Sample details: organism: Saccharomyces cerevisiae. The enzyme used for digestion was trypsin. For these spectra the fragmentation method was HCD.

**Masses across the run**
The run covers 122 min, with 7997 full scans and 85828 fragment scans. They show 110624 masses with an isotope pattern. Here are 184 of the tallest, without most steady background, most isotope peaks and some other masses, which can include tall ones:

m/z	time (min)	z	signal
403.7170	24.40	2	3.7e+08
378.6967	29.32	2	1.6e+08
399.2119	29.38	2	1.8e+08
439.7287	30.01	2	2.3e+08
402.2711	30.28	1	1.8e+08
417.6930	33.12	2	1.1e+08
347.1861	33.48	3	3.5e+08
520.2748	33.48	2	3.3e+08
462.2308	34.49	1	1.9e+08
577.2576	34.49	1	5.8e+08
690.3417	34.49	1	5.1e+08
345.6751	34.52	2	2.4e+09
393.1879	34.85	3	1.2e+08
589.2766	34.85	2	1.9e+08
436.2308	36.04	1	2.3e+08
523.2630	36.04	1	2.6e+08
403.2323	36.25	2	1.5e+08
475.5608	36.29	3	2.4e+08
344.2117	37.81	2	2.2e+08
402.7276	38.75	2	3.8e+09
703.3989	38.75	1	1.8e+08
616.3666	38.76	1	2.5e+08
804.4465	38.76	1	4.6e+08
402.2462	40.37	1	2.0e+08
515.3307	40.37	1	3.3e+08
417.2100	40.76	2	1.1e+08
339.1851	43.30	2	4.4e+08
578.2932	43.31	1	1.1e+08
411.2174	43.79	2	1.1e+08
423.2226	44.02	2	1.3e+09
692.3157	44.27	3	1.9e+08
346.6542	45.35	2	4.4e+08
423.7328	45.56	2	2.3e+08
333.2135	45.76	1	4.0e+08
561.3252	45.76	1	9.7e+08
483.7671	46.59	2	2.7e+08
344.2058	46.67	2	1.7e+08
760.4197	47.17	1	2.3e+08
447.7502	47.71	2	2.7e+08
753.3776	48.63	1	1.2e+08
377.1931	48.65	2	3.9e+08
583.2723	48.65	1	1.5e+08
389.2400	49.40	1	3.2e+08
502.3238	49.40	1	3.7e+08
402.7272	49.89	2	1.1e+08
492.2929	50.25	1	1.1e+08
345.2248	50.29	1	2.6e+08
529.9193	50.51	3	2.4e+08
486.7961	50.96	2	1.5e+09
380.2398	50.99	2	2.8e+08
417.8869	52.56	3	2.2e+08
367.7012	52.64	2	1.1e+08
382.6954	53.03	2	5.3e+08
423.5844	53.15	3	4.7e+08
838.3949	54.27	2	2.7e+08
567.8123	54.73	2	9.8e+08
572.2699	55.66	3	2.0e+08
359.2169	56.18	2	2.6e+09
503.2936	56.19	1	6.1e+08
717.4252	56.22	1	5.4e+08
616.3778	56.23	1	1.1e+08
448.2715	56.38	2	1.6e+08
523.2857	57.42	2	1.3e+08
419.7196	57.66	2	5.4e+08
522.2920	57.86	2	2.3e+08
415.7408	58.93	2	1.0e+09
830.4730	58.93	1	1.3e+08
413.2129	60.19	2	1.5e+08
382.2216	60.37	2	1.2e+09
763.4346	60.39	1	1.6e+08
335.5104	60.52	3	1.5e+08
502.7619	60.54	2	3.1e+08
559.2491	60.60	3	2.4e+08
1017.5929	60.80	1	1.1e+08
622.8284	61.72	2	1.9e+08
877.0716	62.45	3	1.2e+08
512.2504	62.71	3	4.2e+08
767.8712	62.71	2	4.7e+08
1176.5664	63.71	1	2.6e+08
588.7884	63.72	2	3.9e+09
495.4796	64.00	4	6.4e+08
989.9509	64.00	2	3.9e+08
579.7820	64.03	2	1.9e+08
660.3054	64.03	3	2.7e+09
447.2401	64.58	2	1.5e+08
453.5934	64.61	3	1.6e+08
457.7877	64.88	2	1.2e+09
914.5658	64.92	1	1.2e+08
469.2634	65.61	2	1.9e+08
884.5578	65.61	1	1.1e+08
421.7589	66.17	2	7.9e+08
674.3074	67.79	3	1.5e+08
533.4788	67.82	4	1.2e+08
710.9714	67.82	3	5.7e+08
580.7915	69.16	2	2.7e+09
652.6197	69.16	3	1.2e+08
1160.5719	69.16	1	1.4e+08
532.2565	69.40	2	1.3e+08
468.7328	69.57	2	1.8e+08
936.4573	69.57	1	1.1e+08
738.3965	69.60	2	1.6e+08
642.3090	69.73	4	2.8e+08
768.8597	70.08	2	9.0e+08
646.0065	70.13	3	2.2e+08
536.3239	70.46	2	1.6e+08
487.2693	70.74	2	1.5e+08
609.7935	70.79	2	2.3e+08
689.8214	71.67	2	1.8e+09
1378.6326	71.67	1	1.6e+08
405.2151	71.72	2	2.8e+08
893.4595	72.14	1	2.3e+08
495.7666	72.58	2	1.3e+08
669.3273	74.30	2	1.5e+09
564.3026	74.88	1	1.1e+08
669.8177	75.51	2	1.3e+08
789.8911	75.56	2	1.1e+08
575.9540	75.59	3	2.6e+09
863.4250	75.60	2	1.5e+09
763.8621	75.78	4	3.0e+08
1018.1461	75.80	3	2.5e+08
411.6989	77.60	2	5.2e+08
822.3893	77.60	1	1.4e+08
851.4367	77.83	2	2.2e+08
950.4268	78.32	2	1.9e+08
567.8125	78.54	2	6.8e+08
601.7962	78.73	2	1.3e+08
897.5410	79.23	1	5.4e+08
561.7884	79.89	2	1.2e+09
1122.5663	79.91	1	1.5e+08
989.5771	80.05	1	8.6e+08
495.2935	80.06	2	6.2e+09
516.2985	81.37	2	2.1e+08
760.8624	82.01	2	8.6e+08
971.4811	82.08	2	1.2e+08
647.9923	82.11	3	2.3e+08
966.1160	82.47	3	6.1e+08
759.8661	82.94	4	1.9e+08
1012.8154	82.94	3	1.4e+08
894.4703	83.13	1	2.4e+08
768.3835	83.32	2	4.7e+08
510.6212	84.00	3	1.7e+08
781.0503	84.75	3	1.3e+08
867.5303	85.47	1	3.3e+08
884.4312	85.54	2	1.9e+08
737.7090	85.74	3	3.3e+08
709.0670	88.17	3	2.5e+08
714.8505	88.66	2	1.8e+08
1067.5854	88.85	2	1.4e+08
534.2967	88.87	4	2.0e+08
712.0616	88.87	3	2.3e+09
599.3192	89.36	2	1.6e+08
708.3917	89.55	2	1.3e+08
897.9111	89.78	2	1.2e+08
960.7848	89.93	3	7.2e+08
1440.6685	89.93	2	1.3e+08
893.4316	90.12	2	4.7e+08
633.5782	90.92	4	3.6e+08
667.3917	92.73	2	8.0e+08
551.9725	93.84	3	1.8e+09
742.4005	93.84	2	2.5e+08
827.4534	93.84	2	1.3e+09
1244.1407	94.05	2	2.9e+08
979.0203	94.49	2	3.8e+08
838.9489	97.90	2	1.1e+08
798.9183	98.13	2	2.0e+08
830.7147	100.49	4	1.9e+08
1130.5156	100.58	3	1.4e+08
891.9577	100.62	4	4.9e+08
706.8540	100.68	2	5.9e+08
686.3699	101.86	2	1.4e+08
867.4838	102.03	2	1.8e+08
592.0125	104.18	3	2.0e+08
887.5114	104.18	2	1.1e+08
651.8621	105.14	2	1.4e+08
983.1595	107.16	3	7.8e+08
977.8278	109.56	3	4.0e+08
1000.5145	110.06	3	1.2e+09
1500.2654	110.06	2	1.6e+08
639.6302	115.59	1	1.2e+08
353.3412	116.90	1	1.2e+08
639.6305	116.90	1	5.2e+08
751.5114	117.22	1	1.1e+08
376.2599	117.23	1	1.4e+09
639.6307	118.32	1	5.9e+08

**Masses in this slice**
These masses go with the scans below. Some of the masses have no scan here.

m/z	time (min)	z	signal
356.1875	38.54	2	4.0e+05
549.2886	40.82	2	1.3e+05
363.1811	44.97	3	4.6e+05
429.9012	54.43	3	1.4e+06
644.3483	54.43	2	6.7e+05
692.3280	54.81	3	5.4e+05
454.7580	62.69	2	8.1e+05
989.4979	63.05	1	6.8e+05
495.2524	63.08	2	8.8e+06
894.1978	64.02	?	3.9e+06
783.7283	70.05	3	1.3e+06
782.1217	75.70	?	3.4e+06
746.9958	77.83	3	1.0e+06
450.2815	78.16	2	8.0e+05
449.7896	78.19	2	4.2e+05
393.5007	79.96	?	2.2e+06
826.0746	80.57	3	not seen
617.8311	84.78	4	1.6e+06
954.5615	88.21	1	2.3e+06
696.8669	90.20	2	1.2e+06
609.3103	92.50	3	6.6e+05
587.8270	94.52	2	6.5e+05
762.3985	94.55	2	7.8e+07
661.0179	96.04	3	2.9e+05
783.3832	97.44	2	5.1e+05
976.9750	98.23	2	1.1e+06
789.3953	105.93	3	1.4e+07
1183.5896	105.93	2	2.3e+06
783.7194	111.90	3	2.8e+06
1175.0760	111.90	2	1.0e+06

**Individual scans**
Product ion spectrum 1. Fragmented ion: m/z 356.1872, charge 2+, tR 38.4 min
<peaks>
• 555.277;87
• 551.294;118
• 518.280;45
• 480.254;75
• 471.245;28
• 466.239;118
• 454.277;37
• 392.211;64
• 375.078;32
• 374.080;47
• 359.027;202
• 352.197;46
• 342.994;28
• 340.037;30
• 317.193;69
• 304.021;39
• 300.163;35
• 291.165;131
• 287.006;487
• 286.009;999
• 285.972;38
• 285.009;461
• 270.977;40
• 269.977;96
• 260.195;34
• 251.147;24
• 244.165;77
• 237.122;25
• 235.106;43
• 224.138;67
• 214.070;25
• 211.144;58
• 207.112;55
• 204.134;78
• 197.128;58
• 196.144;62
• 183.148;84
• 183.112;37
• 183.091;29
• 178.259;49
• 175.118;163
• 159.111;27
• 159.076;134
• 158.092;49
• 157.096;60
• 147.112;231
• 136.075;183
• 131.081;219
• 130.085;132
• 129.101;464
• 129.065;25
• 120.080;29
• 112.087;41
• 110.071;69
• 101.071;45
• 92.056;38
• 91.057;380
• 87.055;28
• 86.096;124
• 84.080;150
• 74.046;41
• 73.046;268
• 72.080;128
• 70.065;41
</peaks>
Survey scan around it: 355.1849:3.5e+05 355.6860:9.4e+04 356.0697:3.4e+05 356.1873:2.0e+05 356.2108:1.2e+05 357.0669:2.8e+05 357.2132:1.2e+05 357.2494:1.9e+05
Identified fragments: 147.112 y1; 204.134 y2; 291.165 y3; 392.211 y4; 555.277 y5; 157.096 b2; 130.085 y1-NH3; 129.101 a2; 72.080 imm V; 84.080 imm K-NH3; 136.075 imm Y
Putative IDs: {"GVYTSGK": "95%"}

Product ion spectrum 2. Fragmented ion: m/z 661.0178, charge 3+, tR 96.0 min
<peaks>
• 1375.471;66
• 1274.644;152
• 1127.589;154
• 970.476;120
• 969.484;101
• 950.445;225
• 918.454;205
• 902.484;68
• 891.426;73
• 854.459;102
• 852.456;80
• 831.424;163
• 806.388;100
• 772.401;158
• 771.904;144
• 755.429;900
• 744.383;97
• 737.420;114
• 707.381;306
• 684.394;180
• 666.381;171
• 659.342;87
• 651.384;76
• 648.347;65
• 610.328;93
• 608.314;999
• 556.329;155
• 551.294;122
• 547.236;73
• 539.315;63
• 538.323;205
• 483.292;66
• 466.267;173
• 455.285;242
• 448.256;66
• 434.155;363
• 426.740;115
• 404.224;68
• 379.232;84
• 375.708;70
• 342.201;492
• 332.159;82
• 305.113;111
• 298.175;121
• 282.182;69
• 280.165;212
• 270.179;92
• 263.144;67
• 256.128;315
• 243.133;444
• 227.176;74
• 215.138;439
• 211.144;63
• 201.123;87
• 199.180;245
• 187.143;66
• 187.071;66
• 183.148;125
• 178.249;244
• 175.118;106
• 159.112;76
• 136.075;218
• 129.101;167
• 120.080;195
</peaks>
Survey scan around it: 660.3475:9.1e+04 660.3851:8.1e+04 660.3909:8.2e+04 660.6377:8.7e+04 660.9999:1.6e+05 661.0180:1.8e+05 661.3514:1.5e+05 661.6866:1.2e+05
Identified fragments: 175.118 y1; 404.224 y3; 551.294 y4; 608.314 y5; 707.381 y6; 854.459 y7; 969.484 y8; 1127.589 b11; 1274.644 b12; 298.175 b5-H2O²⁺; 120.080 imm F
Putative IDs: {"EKILEGLTGADFVGFQTR": "90%"}

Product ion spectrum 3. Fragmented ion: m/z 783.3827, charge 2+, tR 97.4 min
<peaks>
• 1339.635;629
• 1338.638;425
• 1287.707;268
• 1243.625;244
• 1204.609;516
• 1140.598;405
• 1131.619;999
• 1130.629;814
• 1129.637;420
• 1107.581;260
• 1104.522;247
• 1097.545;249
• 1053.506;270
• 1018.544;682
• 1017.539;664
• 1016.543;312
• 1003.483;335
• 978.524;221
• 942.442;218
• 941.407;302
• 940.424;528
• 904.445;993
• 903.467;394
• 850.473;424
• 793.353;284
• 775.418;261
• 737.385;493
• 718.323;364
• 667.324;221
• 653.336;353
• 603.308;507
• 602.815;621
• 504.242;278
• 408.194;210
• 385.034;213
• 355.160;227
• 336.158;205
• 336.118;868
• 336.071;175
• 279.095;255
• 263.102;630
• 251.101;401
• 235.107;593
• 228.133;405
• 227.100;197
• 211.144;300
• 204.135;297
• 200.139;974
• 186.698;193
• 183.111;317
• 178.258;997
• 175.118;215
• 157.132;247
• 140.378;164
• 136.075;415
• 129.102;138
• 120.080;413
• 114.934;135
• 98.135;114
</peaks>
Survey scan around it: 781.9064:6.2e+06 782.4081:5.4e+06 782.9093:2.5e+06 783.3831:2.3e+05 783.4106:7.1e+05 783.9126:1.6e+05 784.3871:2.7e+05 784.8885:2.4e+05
Identified fragments: 504.242 y5; 603.308 y6; 718.323 y7; 1003.483 y9; 1104.522 y10; 1338.638 y12; 228.133 b2; 129.102 y1-H2O; 200.139 a2; 120.080 imm F; 1339.635 y12 M+1
Putative IDs: {"NISFTVWDVGGQDK": "90%"}

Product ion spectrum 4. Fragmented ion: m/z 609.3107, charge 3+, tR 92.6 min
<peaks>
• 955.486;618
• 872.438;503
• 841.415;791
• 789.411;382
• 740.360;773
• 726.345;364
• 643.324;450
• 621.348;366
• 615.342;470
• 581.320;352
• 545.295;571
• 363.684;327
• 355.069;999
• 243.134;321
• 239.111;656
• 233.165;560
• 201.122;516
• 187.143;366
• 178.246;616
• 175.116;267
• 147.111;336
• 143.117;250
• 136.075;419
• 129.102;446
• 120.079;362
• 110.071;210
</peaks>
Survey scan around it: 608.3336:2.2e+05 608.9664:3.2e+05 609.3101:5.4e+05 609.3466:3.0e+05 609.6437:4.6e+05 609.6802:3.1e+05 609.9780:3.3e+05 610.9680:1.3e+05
Identified fragments: 147.111 y1; 740.360 y6; 841.415 y7; 239.111 b2; 643.324 b6; 872.438 b8; 726.345 b13²⁺; 129.102 y1-H2O; 363.684 b7-H2O²⁺; 110.071 imm H; 120.079 imm F
Putative IDs: {"THVFSATQLTAM[Oxidation]FIDK": "90%"}

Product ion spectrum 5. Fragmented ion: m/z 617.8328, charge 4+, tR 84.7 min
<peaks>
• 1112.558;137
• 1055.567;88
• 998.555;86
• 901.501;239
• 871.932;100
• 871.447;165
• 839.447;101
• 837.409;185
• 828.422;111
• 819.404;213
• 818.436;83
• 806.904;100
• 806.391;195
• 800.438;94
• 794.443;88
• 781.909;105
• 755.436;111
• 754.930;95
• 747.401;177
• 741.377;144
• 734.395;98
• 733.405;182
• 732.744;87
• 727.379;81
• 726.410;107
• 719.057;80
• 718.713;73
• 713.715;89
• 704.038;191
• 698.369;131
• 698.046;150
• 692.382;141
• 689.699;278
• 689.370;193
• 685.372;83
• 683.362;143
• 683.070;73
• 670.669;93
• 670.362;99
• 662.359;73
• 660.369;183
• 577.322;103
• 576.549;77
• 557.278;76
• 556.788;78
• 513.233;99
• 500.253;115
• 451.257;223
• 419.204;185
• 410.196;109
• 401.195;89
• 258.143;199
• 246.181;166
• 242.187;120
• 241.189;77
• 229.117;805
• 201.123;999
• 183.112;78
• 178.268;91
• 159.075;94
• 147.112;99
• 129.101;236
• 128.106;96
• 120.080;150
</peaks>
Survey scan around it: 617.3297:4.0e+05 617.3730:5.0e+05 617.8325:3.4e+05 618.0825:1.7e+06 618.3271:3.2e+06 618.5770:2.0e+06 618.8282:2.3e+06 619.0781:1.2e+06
Identified fragments: none made
Putative IDs: unassigned

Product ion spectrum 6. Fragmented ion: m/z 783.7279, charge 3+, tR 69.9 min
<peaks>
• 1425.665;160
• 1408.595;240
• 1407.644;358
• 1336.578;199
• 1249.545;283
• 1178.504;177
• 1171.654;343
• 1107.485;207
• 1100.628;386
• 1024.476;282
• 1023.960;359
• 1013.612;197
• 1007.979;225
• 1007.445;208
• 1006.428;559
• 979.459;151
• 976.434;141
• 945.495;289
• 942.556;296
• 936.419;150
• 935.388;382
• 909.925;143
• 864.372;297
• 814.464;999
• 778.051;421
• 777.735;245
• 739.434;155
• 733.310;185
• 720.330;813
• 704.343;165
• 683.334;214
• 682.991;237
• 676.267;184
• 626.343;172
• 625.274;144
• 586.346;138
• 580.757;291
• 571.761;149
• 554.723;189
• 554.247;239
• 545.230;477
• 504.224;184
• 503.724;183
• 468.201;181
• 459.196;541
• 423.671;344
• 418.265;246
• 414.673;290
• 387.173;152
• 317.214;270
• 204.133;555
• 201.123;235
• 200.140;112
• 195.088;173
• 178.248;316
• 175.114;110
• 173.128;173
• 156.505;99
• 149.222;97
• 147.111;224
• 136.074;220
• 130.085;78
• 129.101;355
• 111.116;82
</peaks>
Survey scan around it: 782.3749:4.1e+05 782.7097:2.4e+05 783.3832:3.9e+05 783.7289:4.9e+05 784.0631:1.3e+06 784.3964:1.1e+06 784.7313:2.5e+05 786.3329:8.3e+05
Identified fragments: 147.111 y1; 204.133 y2; 317.214 y3; 418.265 y4; 814.464 y8; 942.556 y9; 1013.612 y10; 1100.628 y11; 1171.654 y12; 586.346 y12²⁺; 676.267 b6; 935.388 b9; 468.201 b9²⁺; 1006.428 b10; 503.724 b10²⁺; 1107.485 b11; 554.247 b11²⁺; 1178.504 b12; 1249.545 b13; 625.274 b13²⁺; 1336.578 b14; 1407.644 b15; 909.925 b19²⁺; 129.101 y1-H2O; 130.085 y1-NH3; 201.123 y4-NH3²⁺; 423.671 b8-H2O²⁺; 459.196 b9-H2O²⁺; 545.230 b11-H2O²⁺; 580.757 b12-H2O²⁺; 1007.979 b21-H2O²⁺; 777.735 p-H2O³⁺; 778.051 p-NH3³⁺; 200.140 int AK; 504.224 b10²⁺ M+1
Putative IDs: {"RDDSMATSAATAASAKPDALTIGK": "98%"}

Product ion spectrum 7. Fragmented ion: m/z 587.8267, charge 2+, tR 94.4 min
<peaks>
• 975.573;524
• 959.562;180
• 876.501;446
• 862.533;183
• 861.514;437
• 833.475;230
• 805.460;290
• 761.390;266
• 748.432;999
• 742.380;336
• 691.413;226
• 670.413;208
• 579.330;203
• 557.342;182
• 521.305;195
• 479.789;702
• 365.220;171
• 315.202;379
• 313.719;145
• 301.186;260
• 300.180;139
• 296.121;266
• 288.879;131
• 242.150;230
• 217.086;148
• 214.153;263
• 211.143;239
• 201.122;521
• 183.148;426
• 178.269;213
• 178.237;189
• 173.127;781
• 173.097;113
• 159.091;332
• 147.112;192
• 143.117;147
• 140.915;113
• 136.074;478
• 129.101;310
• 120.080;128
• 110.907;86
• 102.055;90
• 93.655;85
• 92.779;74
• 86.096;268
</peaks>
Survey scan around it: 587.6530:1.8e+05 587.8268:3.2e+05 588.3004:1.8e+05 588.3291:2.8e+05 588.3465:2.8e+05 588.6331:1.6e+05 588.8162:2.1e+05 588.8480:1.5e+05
Identified fragments: 147.112 y1; 365.220 y3; 521.305 y5; 691.413 y7; 748.432 y8; 861.514 y9; 479.789 y10²⁺; 217.086 b2; 129.101 y1-H2O; 201.122 y2-NH3; 296.121 b3-H2O; 102.055 a1; 86.096 imm L/I; 120.080 imm F
Putative IDs: {"ESPLGGLGVFAK": "99%"}
Likely co-fragmented peptide: TVVAFIVMPAK [z=2] - 315.202 y3; 805.460 y7; 876.501 y8; 975.573 y9

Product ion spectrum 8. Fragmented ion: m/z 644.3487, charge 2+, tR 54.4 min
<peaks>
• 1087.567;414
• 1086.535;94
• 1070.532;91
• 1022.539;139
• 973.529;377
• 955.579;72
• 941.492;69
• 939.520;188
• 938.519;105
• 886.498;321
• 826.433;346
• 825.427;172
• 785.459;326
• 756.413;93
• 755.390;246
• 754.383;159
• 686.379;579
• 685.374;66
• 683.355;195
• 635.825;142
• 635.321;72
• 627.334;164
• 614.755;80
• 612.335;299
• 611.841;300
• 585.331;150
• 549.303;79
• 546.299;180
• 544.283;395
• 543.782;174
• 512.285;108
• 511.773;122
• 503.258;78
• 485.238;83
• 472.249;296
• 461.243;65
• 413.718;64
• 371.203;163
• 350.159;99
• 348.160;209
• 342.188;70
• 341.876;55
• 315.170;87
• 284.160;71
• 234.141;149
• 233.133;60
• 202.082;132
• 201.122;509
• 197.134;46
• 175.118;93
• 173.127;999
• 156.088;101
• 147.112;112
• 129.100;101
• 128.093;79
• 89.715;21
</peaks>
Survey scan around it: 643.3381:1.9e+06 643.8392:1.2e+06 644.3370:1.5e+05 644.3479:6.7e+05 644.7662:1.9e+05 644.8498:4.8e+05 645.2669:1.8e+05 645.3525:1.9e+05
Identified fragments: 147.112 y1; 234.141 y2; 371.203 y3; 472.249 y4; 585.331 y5; 686.379 y6; 785.459 y7; 886.498 y8; 973.529 y9; 1087.567 y10; 544.283 y10²⁺; 201.122 b2; 315.170 b3; 129.100 y1-H2O; 1070.532 y10-NH3; 485.238 b5-H2O; 173.127 a2; 635.825 p-NH3²⁺; 202.082 int NS
Putative IDs: {"SLNSTVTITHSK": "99%"}

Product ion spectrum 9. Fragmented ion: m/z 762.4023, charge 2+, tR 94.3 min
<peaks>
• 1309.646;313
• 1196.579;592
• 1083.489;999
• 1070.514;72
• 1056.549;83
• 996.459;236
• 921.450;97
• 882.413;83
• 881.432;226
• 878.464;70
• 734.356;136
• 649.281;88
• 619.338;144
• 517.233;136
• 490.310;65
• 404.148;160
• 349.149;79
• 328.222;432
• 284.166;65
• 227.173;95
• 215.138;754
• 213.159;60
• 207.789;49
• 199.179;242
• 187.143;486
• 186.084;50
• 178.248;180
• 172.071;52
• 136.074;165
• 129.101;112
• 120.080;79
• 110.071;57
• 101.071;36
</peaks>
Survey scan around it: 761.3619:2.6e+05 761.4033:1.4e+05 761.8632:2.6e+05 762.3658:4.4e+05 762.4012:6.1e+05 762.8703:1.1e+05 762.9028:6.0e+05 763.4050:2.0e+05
Identified fragments: 619.338 y5; 881.432 y7; 996.459 y8; 1083.489 y9; 1196.579 y10; 1309.646 y11; 215.138 b2; 328.222 b3; 187.143 a2; 199.179 int II-CO; 227.173 int II; 120.080 imm F
Putative IDs: {"TIIISDFDETITR": "99%"}

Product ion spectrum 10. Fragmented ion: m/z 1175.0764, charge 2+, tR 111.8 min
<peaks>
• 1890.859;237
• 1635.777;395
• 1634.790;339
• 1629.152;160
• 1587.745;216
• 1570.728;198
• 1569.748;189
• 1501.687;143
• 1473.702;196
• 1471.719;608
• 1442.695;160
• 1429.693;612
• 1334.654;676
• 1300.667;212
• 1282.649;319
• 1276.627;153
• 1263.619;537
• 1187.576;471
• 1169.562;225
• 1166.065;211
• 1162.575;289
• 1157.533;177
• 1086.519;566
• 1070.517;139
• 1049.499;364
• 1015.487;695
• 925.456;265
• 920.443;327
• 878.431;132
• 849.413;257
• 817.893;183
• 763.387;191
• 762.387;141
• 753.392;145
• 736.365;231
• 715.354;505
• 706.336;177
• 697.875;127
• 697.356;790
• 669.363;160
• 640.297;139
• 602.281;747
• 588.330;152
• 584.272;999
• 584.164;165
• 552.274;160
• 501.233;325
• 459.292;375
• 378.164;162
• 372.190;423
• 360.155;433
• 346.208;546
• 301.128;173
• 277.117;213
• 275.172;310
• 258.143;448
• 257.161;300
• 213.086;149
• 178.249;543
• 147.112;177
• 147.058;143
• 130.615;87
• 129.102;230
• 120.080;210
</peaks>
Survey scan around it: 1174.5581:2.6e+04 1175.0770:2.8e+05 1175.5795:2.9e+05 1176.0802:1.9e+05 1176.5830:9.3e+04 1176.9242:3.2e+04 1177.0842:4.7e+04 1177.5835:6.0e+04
Identified fragments: 147.112 y1; 275.172 y2; 346.208 y3; 459.292 y4; 588.330 y5; 762.387 y6; 849.413 y7; 920.443 y8; 1049.499 y9; 1162.575 y10; 1263.619 y11; 1334.654 y12; 1471.719 y13; 736.365 y13²⁺; 1634.790 y14; 817.893 y14²⁺; 372.190 b3; 501.233 b4; 602.281 b5; 715.354 b6; 878.431 b7; 1015.487 b8; 1086.519 b9; 1187.576 b10; 1300.667 b11; 1429.693 b12; 1587.745 b14; 1890.859 b16; 129.102 y1-H2O; 257.161 y2-H2O; 258.143 y2-NH3; 584.272 b5-H2O; 697.356 b6-H2O; 1169.562 b10-H2O; 1282.649 b11-H2O; 706.336 b12-H2O²⁺; 1569.748 b14-H2O; 1570.728 b14-NH3; 1166.065 p-H2O²⁺; 277.117 int FE; 301.128 int YH; 360.155 int FET-H2O; 378.164 int FET; 120.080 imm F
Putative IDs: {"[-17.0265]-QIFETIYHATLEASC[+71.0371]ELAQK": "90%"}

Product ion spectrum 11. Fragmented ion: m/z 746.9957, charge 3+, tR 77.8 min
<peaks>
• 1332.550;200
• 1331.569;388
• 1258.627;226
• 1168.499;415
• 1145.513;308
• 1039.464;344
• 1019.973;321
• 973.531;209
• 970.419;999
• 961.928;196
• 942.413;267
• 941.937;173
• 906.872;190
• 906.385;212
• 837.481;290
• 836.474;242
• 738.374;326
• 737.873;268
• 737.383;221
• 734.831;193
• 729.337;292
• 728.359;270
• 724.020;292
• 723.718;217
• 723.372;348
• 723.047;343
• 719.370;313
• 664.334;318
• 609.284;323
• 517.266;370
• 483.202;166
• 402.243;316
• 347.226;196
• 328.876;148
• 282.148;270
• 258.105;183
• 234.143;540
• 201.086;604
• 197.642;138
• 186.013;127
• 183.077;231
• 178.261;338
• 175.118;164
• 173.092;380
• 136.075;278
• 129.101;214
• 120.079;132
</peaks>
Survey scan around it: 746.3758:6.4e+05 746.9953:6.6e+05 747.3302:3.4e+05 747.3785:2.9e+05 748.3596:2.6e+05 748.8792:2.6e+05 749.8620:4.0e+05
Identified fragments: 175.118 y1; 402.243 y3; 517.266 y4; 664.334 y5; 1039.464 y8; 1168.499 y9; 1331.569 y10; 734.831 y11²⁺; 906.385 y14²⁺; 970.419 y16²⁺; 201.086 b2; 183.077 b2-H2O; 282.148 b3-H2O; 173.092 a2; 120.079 imm F; 136.075 imm Y
Putative IDs: {"EAVGAEVDHYESC[+71.0371]NFDINR": "90%"}

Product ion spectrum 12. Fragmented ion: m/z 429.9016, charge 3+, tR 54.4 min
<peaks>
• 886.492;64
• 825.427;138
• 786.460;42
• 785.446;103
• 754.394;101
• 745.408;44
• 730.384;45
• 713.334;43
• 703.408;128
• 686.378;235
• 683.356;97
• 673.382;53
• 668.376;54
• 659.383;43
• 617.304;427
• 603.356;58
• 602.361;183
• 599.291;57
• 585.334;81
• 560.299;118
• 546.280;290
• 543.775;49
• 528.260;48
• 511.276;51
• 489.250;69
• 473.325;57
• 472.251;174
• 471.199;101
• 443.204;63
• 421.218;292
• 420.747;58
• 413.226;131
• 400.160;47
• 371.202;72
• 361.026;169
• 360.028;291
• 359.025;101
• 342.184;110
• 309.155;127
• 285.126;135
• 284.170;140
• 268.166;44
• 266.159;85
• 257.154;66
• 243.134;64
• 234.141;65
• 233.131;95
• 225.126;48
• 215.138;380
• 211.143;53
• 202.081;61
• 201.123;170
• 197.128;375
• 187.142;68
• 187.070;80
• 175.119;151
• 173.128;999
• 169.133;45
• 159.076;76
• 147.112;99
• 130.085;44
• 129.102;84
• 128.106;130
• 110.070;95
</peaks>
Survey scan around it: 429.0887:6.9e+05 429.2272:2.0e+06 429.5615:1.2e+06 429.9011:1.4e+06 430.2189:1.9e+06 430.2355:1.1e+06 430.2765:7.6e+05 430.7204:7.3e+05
The same neutral mass as scan 8, in a different charge state and at about the same time. Recurring here: scan 8's y1, y2, y3, y4, y5, y6, y7 and y8.
Identified fragments: 147.112 y1; 234.141 y2; 371.202 y3; 472.251 y4; 585.334 y5; 686.378 y6; 785.446 y7; 886.492 y8; 201.123 b2; 129.102 y1-H2O; 130.085 y1-NH3; 284.170 y5-H2O²⁺; 668.376 y6-H2O; 173.128 a2; 110.070 imm H
Putative IDs: {"SLNSTVTITHSK": "99%"}

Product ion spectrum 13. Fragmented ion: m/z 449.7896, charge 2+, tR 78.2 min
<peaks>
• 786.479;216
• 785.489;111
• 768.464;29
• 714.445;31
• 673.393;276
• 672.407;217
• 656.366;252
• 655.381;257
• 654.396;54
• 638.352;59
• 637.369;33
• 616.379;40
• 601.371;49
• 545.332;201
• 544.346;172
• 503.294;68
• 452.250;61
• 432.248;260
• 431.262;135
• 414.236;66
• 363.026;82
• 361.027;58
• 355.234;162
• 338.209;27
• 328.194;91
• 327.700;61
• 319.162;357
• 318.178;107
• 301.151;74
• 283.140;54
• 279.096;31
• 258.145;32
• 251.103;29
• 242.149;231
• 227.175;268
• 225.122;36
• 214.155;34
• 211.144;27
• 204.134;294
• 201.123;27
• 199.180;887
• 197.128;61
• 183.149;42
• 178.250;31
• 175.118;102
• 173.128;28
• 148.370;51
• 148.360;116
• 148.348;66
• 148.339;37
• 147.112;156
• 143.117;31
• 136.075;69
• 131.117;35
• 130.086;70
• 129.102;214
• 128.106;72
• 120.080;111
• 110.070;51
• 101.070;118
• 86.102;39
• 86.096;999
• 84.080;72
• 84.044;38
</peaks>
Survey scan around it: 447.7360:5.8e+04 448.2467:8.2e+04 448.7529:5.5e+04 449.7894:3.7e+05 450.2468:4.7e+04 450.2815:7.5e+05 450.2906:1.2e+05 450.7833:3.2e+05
Identified fragments: 147.112 y1; 204.134 y2; 318.178 y3; 431.262 y4; 544.346 y5; 672.407 y6; 785.489 y7; 227.175 b2; 355.234 b3; 129.102 y1-H2O; 130.086 y1-NH3; 301.151 y3-NH3; 414.236 y4-NH3; 655.381 y6-NH3; 328.194 y6-NH3²⁺; 768.464 y7-NH3; 338.209 b3-NH3; 199.180 a2; 214.155 int LQ-CO; 242.149 int LQ; 84.044 imm Q-NH3; 84.080 imm K-NH3; 86.096 imm L/I; 101.070 imm Q
Putative IDs: {"ILQILNGK": "99%"}

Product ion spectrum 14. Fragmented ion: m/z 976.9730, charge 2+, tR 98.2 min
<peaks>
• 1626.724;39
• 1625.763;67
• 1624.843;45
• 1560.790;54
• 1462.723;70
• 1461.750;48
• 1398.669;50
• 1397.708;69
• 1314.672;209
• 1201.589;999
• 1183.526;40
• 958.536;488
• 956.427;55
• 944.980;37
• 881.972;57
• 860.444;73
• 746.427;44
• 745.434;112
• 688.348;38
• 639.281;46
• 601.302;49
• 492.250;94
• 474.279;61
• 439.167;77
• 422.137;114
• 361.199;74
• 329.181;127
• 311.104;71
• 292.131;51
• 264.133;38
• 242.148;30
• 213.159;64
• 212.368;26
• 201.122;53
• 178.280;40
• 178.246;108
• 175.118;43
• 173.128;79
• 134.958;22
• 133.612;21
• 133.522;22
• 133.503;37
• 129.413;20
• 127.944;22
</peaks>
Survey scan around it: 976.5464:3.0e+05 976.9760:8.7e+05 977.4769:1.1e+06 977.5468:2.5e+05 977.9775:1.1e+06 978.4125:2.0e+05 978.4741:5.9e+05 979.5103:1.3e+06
Identified fragments: 175.118 y1; 361.199 y2; 474.279 y3; 745.434 y6; 1201.589 y10; 601.302 y10²⁺; 1314.672 y11; 201.122 b2; 329.181 b3; 492.250 b4; 639.281 b5; 1397.708 y12-CH4SO; 173.128 a2; 944.980 p-CH4SO²⁺; 242.148 int IQ; 264.133 int QY-CO; 292.131 int QY; 311.104 int YM[Oxidation]; 439.167 int QYM[Oxidation]
Putative IDs: {"SIQYM[Oxidation]LPEDDSAIIWR": "99%"}

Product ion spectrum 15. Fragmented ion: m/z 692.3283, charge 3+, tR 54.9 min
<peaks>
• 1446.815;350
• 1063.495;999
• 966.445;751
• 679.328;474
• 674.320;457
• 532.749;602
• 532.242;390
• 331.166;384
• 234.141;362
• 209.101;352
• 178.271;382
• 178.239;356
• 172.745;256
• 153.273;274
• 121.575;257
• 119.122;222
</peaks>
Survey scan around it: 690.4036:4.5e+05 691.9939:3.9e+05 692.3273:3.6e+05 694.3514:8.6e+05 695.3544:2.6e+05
Identified fragments: 234.141 y2; 966.445 y9; 1063.495 y10; 532.242 y10²⁺; 209.101 b2; 679.328 b7-H2O
Putative IDs: {"AHNVSTSINSPSTDNDSISK selected as M+1": "60%"}

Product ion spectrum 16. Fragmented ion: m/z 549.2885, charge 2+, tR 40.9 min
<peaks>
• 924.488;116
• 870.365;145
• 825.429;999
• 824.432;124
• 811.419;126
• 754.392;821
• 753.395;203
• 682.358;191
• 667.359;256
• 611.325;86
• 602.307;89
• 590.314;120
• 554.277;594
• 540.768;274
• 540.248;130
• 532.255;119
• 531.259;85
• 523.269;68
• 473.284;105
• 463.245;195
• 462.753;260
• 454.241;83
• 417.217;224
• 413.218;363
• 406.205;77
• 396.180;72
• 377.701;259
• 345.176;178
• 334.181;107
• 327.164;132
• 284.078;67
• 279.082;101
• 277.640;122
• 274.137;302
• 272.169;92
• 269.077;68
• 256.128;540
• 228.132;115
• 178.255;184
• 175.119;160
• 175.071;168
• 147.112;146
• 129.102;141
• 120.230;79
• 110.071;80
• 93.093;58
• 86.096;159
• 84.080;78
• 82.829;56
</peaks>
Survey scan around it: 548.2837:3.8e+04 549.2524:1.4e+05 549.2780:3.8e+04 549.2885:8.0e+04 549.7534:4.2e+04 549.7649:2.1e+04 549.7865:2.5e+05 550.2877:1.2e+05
Identified fragments: 175.119 y1; 272.169 y2; 611.325 y5; 682.358 y6; 753.395 y7; 824.432 y8; 463.245 y9²⁺; 274.137 b3; 345.176 b4; 454.241 y9-H2O²⁺; 256.128 b3-H2O; 327.164 b4-H2O; 540.768 p-NH3²⁺; 110.071 imm H
Putative IDs: {"ATTAAATHTPR": "99%"}

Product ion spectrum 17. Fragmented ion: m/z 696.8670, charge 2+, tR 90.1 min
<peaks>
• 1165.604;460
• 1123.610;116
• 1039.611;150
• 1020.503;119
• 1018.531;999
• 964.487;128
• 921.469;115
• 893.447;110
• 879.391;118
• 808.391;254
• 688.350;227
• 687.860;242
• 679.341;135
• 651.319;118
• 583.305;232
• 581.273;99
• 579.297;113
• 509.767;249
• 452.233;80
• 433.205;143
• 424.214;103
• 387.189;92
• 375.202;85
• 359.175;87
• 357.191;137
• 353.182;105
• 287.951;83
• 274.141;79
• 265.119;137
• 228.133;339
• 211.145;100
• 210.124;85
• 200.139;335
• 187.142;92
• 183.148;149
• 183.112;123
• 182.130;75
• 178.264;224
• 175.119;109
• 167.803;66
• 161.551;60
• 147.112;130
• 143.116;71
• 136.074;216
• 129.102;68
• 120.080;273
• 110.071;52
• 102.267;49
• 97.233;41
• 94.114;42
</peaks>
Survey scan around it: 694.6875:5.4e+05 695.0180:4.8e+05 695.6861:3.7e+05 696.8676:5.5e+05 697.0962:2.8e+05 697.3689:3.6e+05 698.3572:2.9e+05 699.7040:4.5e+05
Identified fragments: 175.119 y1; 579.297 y4; 808.391 y6; 921.469 y7; 1018.531 y8; 509.767 y8²⁺; 1165.604 y9; 583.305 y9²⁺; 228.133 b2; 375.202 b3; 452.233 y7-H2O²⁺; 210.124 b2-H2O; 357.191 b3-H2O; 200.139 a2; 687.860 p-H2O²⁺; 688.350 p-NH3²⁺; 183.148 int PL-CO; 211.145 int PL; 120.080 imm F
Putative IDs: {"QVFPLTQEFQR": "99%"}

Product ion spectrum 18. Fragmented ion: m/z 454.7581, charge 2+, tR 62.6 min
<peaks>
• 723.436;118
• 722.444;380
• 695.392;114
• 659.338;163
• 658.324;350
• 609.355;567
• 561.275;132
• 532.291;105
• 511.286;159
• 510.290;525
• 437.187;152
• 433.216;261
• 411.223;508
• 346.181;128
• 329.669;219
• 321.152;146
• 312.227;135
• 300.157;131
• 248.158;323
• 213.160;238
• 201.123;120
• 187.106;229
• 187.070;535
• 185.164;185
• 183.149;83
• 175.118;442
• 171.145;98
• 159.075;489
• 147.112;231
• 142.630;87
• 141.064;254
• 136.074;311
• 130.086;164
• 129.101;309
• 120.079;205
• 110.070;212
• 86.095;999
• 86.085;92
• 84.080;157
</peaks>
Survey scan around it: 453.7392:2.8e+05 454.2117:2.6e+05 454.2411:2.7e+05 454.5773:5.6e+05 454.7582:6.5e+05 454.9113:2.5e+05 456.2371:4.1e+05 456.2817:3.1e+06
Identified fragments: 147.112 y1; 248.158 y2; 411.223 y3; 510.290 y4; 609.355 y5; 722.444 y6; 187.070 b2; 300.157 b3; 129.101 y1-H2O; 130.086 y1-NH3; 159.075 a2; 185.164 int IV-CO; 213.160 int IV; 312.227 int IVV; 84.080 imm K-NH3; 86.095 imm L/I; 136.074 imm Y
Putative IDs: {"GEIVVYTK": "99%"}

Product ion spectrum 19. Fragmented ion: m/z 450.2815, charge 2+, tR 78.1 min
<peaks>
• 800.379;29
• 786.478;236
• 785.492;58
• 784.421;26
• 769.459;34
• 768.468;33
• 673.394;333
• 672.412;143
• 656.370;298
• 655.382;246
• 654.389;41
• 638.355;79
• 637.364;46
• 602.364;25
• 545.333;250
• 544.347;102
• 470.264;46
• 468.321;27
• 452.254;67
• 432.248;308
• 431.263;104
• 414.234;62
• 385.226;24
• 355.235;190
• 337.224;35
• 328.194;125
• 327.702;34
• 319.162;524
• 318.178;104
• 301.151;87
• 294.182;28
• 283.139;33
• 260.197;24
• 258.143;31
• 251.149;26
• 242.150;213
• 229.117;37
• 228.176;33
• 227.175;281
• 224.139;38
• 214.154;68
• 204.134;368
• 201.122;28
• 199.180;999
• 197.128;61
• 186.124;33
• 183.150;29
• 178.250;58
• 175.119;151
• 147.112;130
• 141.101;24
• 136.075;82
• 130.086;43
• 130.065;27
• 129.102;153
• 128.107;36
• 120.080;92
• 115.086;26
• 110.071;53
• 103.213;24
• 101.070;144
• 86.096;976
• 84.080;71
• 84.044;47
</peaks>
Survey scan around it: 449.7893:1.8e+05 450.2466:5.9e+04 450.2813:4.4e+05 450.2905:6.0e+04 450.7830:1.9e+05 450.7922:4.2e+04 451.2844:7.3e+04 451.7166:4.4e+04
Compared with scan 13, this peptide measures about 0.98 Da heavier. Shared peaks include that scan's b2, b3, y1 and y2. Shifted by that mass: scan 13's y3 to 319.162, y4 to 432.248, y5 to 545.333, y6 to 673.394, y7 to 786.478.
Identified fragments: 147.112 y1; 204.134 y2; 319.162 y3; 432.248 y4; 545.333 y5; 673.394 y6; 786.478 y7; 227.175 b2; 355.235 b3; 468.321 b4; 129.102 y1-H2O; 130.086 y1-NH3; 186.124 y2-H2O; 301.151 y3-H2O; 414.234 y4-H2O; 656.370 y6-NH3; 769.459 y7-NH3; 385.226 y7-NH3²⁺; 337.224 b3-H2O; 199.180 a2; 201.122 int LN[Deamidated]-CO; 214.154 int LQ-CO; 229.117 int LN[Deamidated]; 242.150 int LQ; 470.264 int QILN[Deamidated]; 84.044 imm Q-NH3; 84.080 imm K-NH3; 86.096 imm L/I; 101.070 imm Q
Putative IDs: {"ILQILN[Deamidated]GK": "98%"}

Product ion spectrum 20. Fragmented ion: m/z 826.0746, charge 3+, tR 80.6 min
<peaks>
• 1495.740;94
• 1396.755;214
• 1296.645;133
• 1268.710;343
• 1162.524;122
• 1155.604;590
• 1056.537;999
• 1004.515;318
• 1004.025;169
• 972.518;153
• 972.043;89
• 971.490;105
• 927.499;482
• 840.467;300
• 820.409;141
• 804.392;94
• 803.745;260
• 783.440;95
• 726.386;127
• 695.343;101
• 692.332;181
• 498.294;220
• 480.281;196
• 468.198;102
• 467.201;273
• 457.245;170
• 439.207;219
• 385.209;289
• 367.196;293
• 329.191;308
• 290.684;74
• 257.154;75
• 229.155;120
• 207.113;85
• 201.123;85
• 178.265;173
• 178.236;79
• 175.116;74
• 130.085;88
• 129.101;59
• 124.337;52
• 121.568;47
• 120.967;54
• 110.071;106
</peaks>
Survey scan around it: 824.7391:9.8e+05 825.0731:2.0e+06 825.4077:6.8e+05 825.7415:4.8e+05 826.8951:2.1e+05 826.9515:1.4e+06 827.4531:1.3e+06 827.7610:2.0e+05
Identified fragments: none made
Putative IDs: no reliable match

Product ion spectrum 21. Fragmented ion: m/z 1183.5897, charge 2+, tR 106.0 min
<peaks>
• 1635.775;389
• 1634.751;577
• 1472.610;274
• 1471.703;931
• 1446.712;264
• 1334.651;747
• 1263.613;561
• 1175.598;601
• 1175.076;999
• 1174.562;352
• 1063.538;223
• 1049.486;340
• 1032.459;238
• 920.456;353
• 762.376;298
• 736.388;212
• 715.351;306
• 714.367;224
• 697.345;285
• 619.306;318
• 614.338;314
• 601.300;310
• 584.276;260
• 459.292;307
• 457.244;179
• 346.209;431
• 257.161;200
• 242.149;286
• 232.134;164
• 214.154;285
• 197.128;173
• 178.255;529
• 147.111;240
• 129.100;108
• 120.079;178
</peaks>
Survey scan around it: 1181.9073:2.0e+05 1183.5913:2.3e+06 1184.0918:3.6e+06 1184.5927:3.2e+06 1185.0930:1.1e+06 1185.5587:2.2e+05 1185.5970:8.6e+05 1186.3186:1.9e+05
Compared with scan 10, the neutral mass is about 17.03 Da heavier. Recurring here: scan 10's y3, y4, y6, y8, y9, y11, y12 and y13. Shifted by that mass: scan 10's b5 to 619.306, b12 to 1446.712.
Identified fragments: 147.111 y1; 346.209 y3; 459.292 y4; 762.376 y6; 920.456 y8; 1049.486 y9; 1263.613 y11; 1334.651 y12; 1471.703 y13; 1634.751 y14; 242.149 b2; 619.306 b5; 1446.712 b12; 129.100 y1-H2O; 257.161 y2-H2O; 1032.459 y9-NH3; 601.300 b5-H2O; 714.367 b6-H2O; 715.351 b12-NH3²⁺; 214.154 a2; 1174.562 p-H2O²⁺; 1175.076 p-NH3²⁺; 120.079 imm F
Putative IDs: {"QIFETIYHATLEASC[+71.0371]ELAQK": "90%"}

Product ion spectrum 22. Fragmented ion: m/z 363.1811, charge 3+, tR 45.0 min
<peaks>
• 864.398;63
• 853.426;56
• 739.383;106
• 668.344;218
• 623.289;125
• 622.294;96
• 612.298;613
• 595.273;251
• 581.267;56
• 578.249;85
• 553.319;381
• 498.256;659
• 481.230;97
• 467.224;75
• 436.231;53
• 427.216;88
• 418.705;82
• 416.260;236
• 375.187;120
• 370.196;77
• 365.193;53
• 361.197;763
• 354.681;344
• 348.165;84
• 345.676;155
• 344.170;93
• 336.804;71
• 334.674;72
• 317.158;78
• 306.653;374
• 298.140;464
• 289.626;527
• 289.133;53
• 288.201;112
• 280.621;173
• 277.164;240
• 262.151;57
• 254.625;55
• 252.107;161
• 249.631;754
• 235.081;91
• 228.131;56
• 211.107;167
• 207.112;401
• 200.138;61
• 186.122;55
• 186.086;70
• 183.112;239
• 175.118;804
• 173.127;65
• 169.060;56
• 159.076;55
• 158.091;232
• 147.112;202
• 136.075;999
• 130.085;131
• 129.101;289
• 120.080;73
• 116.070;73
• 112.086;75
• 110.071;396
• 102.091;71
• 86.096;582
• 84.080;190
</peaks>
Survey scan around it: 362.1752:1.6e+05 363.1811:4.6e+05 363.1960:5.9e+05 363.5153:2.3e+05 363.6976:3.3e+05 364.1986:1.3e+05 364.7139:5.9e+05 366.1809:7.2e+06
Identified fragments: 175.118 y1; 288.201 y2; 416.260 y3; 553.319 y4; 277.164 y4²⁺; 668.344 y5; 334.674 y5²⁺; 739.383 y6; 370.196 y6²⁺; 853.426 y7; 427.216 y7²⁺; 158.091 y1-NH3; 418.705 y7-NH3²⁺; 207.112 a2; 186.086 int NA; 86.096 imm L/I; 110.071 imm H; 112.086 imm R-NH3; 136.075 imm Y
Putative IDs: {"AYNADHQLR": "99%"}

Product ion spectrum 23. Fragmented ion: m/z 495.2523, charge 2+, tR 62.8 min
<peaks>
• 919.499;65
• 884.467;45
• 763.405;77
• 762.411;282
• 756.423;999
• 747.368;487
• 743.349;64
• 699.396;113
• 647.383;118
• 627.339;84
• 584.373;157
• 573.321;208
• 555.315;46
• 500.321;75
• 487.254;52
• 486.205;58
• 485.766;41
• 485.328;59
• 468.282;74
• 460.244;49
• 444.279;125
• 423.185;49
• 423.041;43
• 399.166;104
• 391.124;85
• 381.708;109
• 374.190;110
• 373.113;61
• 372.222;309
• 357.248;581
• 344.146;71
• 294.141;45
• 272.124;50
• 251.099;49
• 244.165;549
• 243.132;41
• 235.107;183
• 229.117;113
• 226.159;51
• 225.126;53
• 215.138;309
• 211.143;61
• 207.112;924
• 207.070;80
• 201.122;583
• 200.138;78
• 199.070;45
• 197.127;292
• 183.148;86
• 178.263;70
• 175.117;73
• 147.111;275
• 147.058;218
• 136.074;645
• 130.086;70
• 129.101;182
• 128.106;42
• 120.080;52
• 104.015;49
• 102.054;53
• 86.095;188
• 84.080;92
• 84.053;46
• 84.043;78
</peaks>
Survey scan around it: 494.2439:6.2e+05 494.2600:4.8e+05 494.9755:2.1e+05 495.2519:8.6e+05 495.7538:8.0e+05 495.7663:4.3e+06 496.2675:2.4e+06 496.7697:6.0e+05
Identified fragments: 147.111 y1; 244.165 y2; 357.248 y3; 444.279 y4; 573.321 y5; 747.368 y6; 374.190 y6²⁺; 243.132 b2; 129.101 y1-H2O; 130.086 y1-NH3; 555.315 y5-H2O; 399.166 b3-H2O; 102.054 a1; 215.138 a2; 373.113 int C[+71.0371]ES-H2O; 391.124 int C[+71.0371]ES; 84.043 imm E-H2O; 84.080 imm K-NH3; 86.095 imm L/I
Putative IDs: {"EIC[+71.0371]ESLPK": "90%"}

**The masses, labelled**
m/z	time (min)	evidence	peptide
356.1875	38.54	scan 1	GVYTSGK
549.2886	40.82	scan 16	ATTAAATHTPR
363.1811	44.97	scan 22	AYNADHQLR
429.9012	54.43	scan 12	SLNSTVTITHSK
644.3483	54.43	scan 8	SLNSTVTITHSK
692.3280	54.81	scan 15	AHNVSTSINSPSTDNDSISK selected as M+1 (uncertain)
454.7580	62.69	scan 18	GEIVVYTK
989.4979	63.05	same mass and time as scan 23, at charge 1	EIC[+71.0371]ESLPK
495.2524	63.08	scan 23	EIC[+71.0371]ESLPK
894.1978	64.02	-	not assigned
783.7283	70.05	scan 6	RDDSMATSAATAASAKPDALTIGK
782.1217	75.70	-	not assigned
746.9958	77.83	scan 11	EAVGAEVDHYESC[+71.0371]NFDINR
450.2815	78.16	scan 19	ILQILN[Deamidated]GK
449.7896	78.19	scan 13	ILQILNGK
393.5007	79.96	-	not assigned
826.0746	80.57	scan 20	not assigned
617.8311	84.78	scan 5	not assigned
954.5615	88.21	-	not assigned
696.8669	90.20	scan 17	QVFPLTQEFQR
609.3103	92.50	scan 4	THVFSATQLTAM[Oxidation]FIDK
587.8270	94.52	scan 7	ESPLGGLGVFAK
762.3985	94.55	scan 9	TIIISDFDETITR
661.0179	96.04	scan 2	EKILEGLTGADFVGFQTR
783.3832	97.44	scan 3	NISFTVWDVGGQDK
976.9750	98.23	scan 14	SIQYM[Oxidation]LPEDDSAIIWR
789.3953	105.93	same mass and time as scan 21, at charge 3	QIFETIYHATLEASC[+71.0371]ELAQK
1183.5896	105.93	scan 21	QIFETIYHATLEASC[+71.0371]ELAQK
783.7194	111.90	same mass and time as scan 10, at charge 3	[-17.0265]-QIFETIYHATLEASC[+71.0371]ELAQK
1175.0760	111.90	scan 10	[-17.0265]-QIFETIYHATLEASC[+71.0371]ELAQK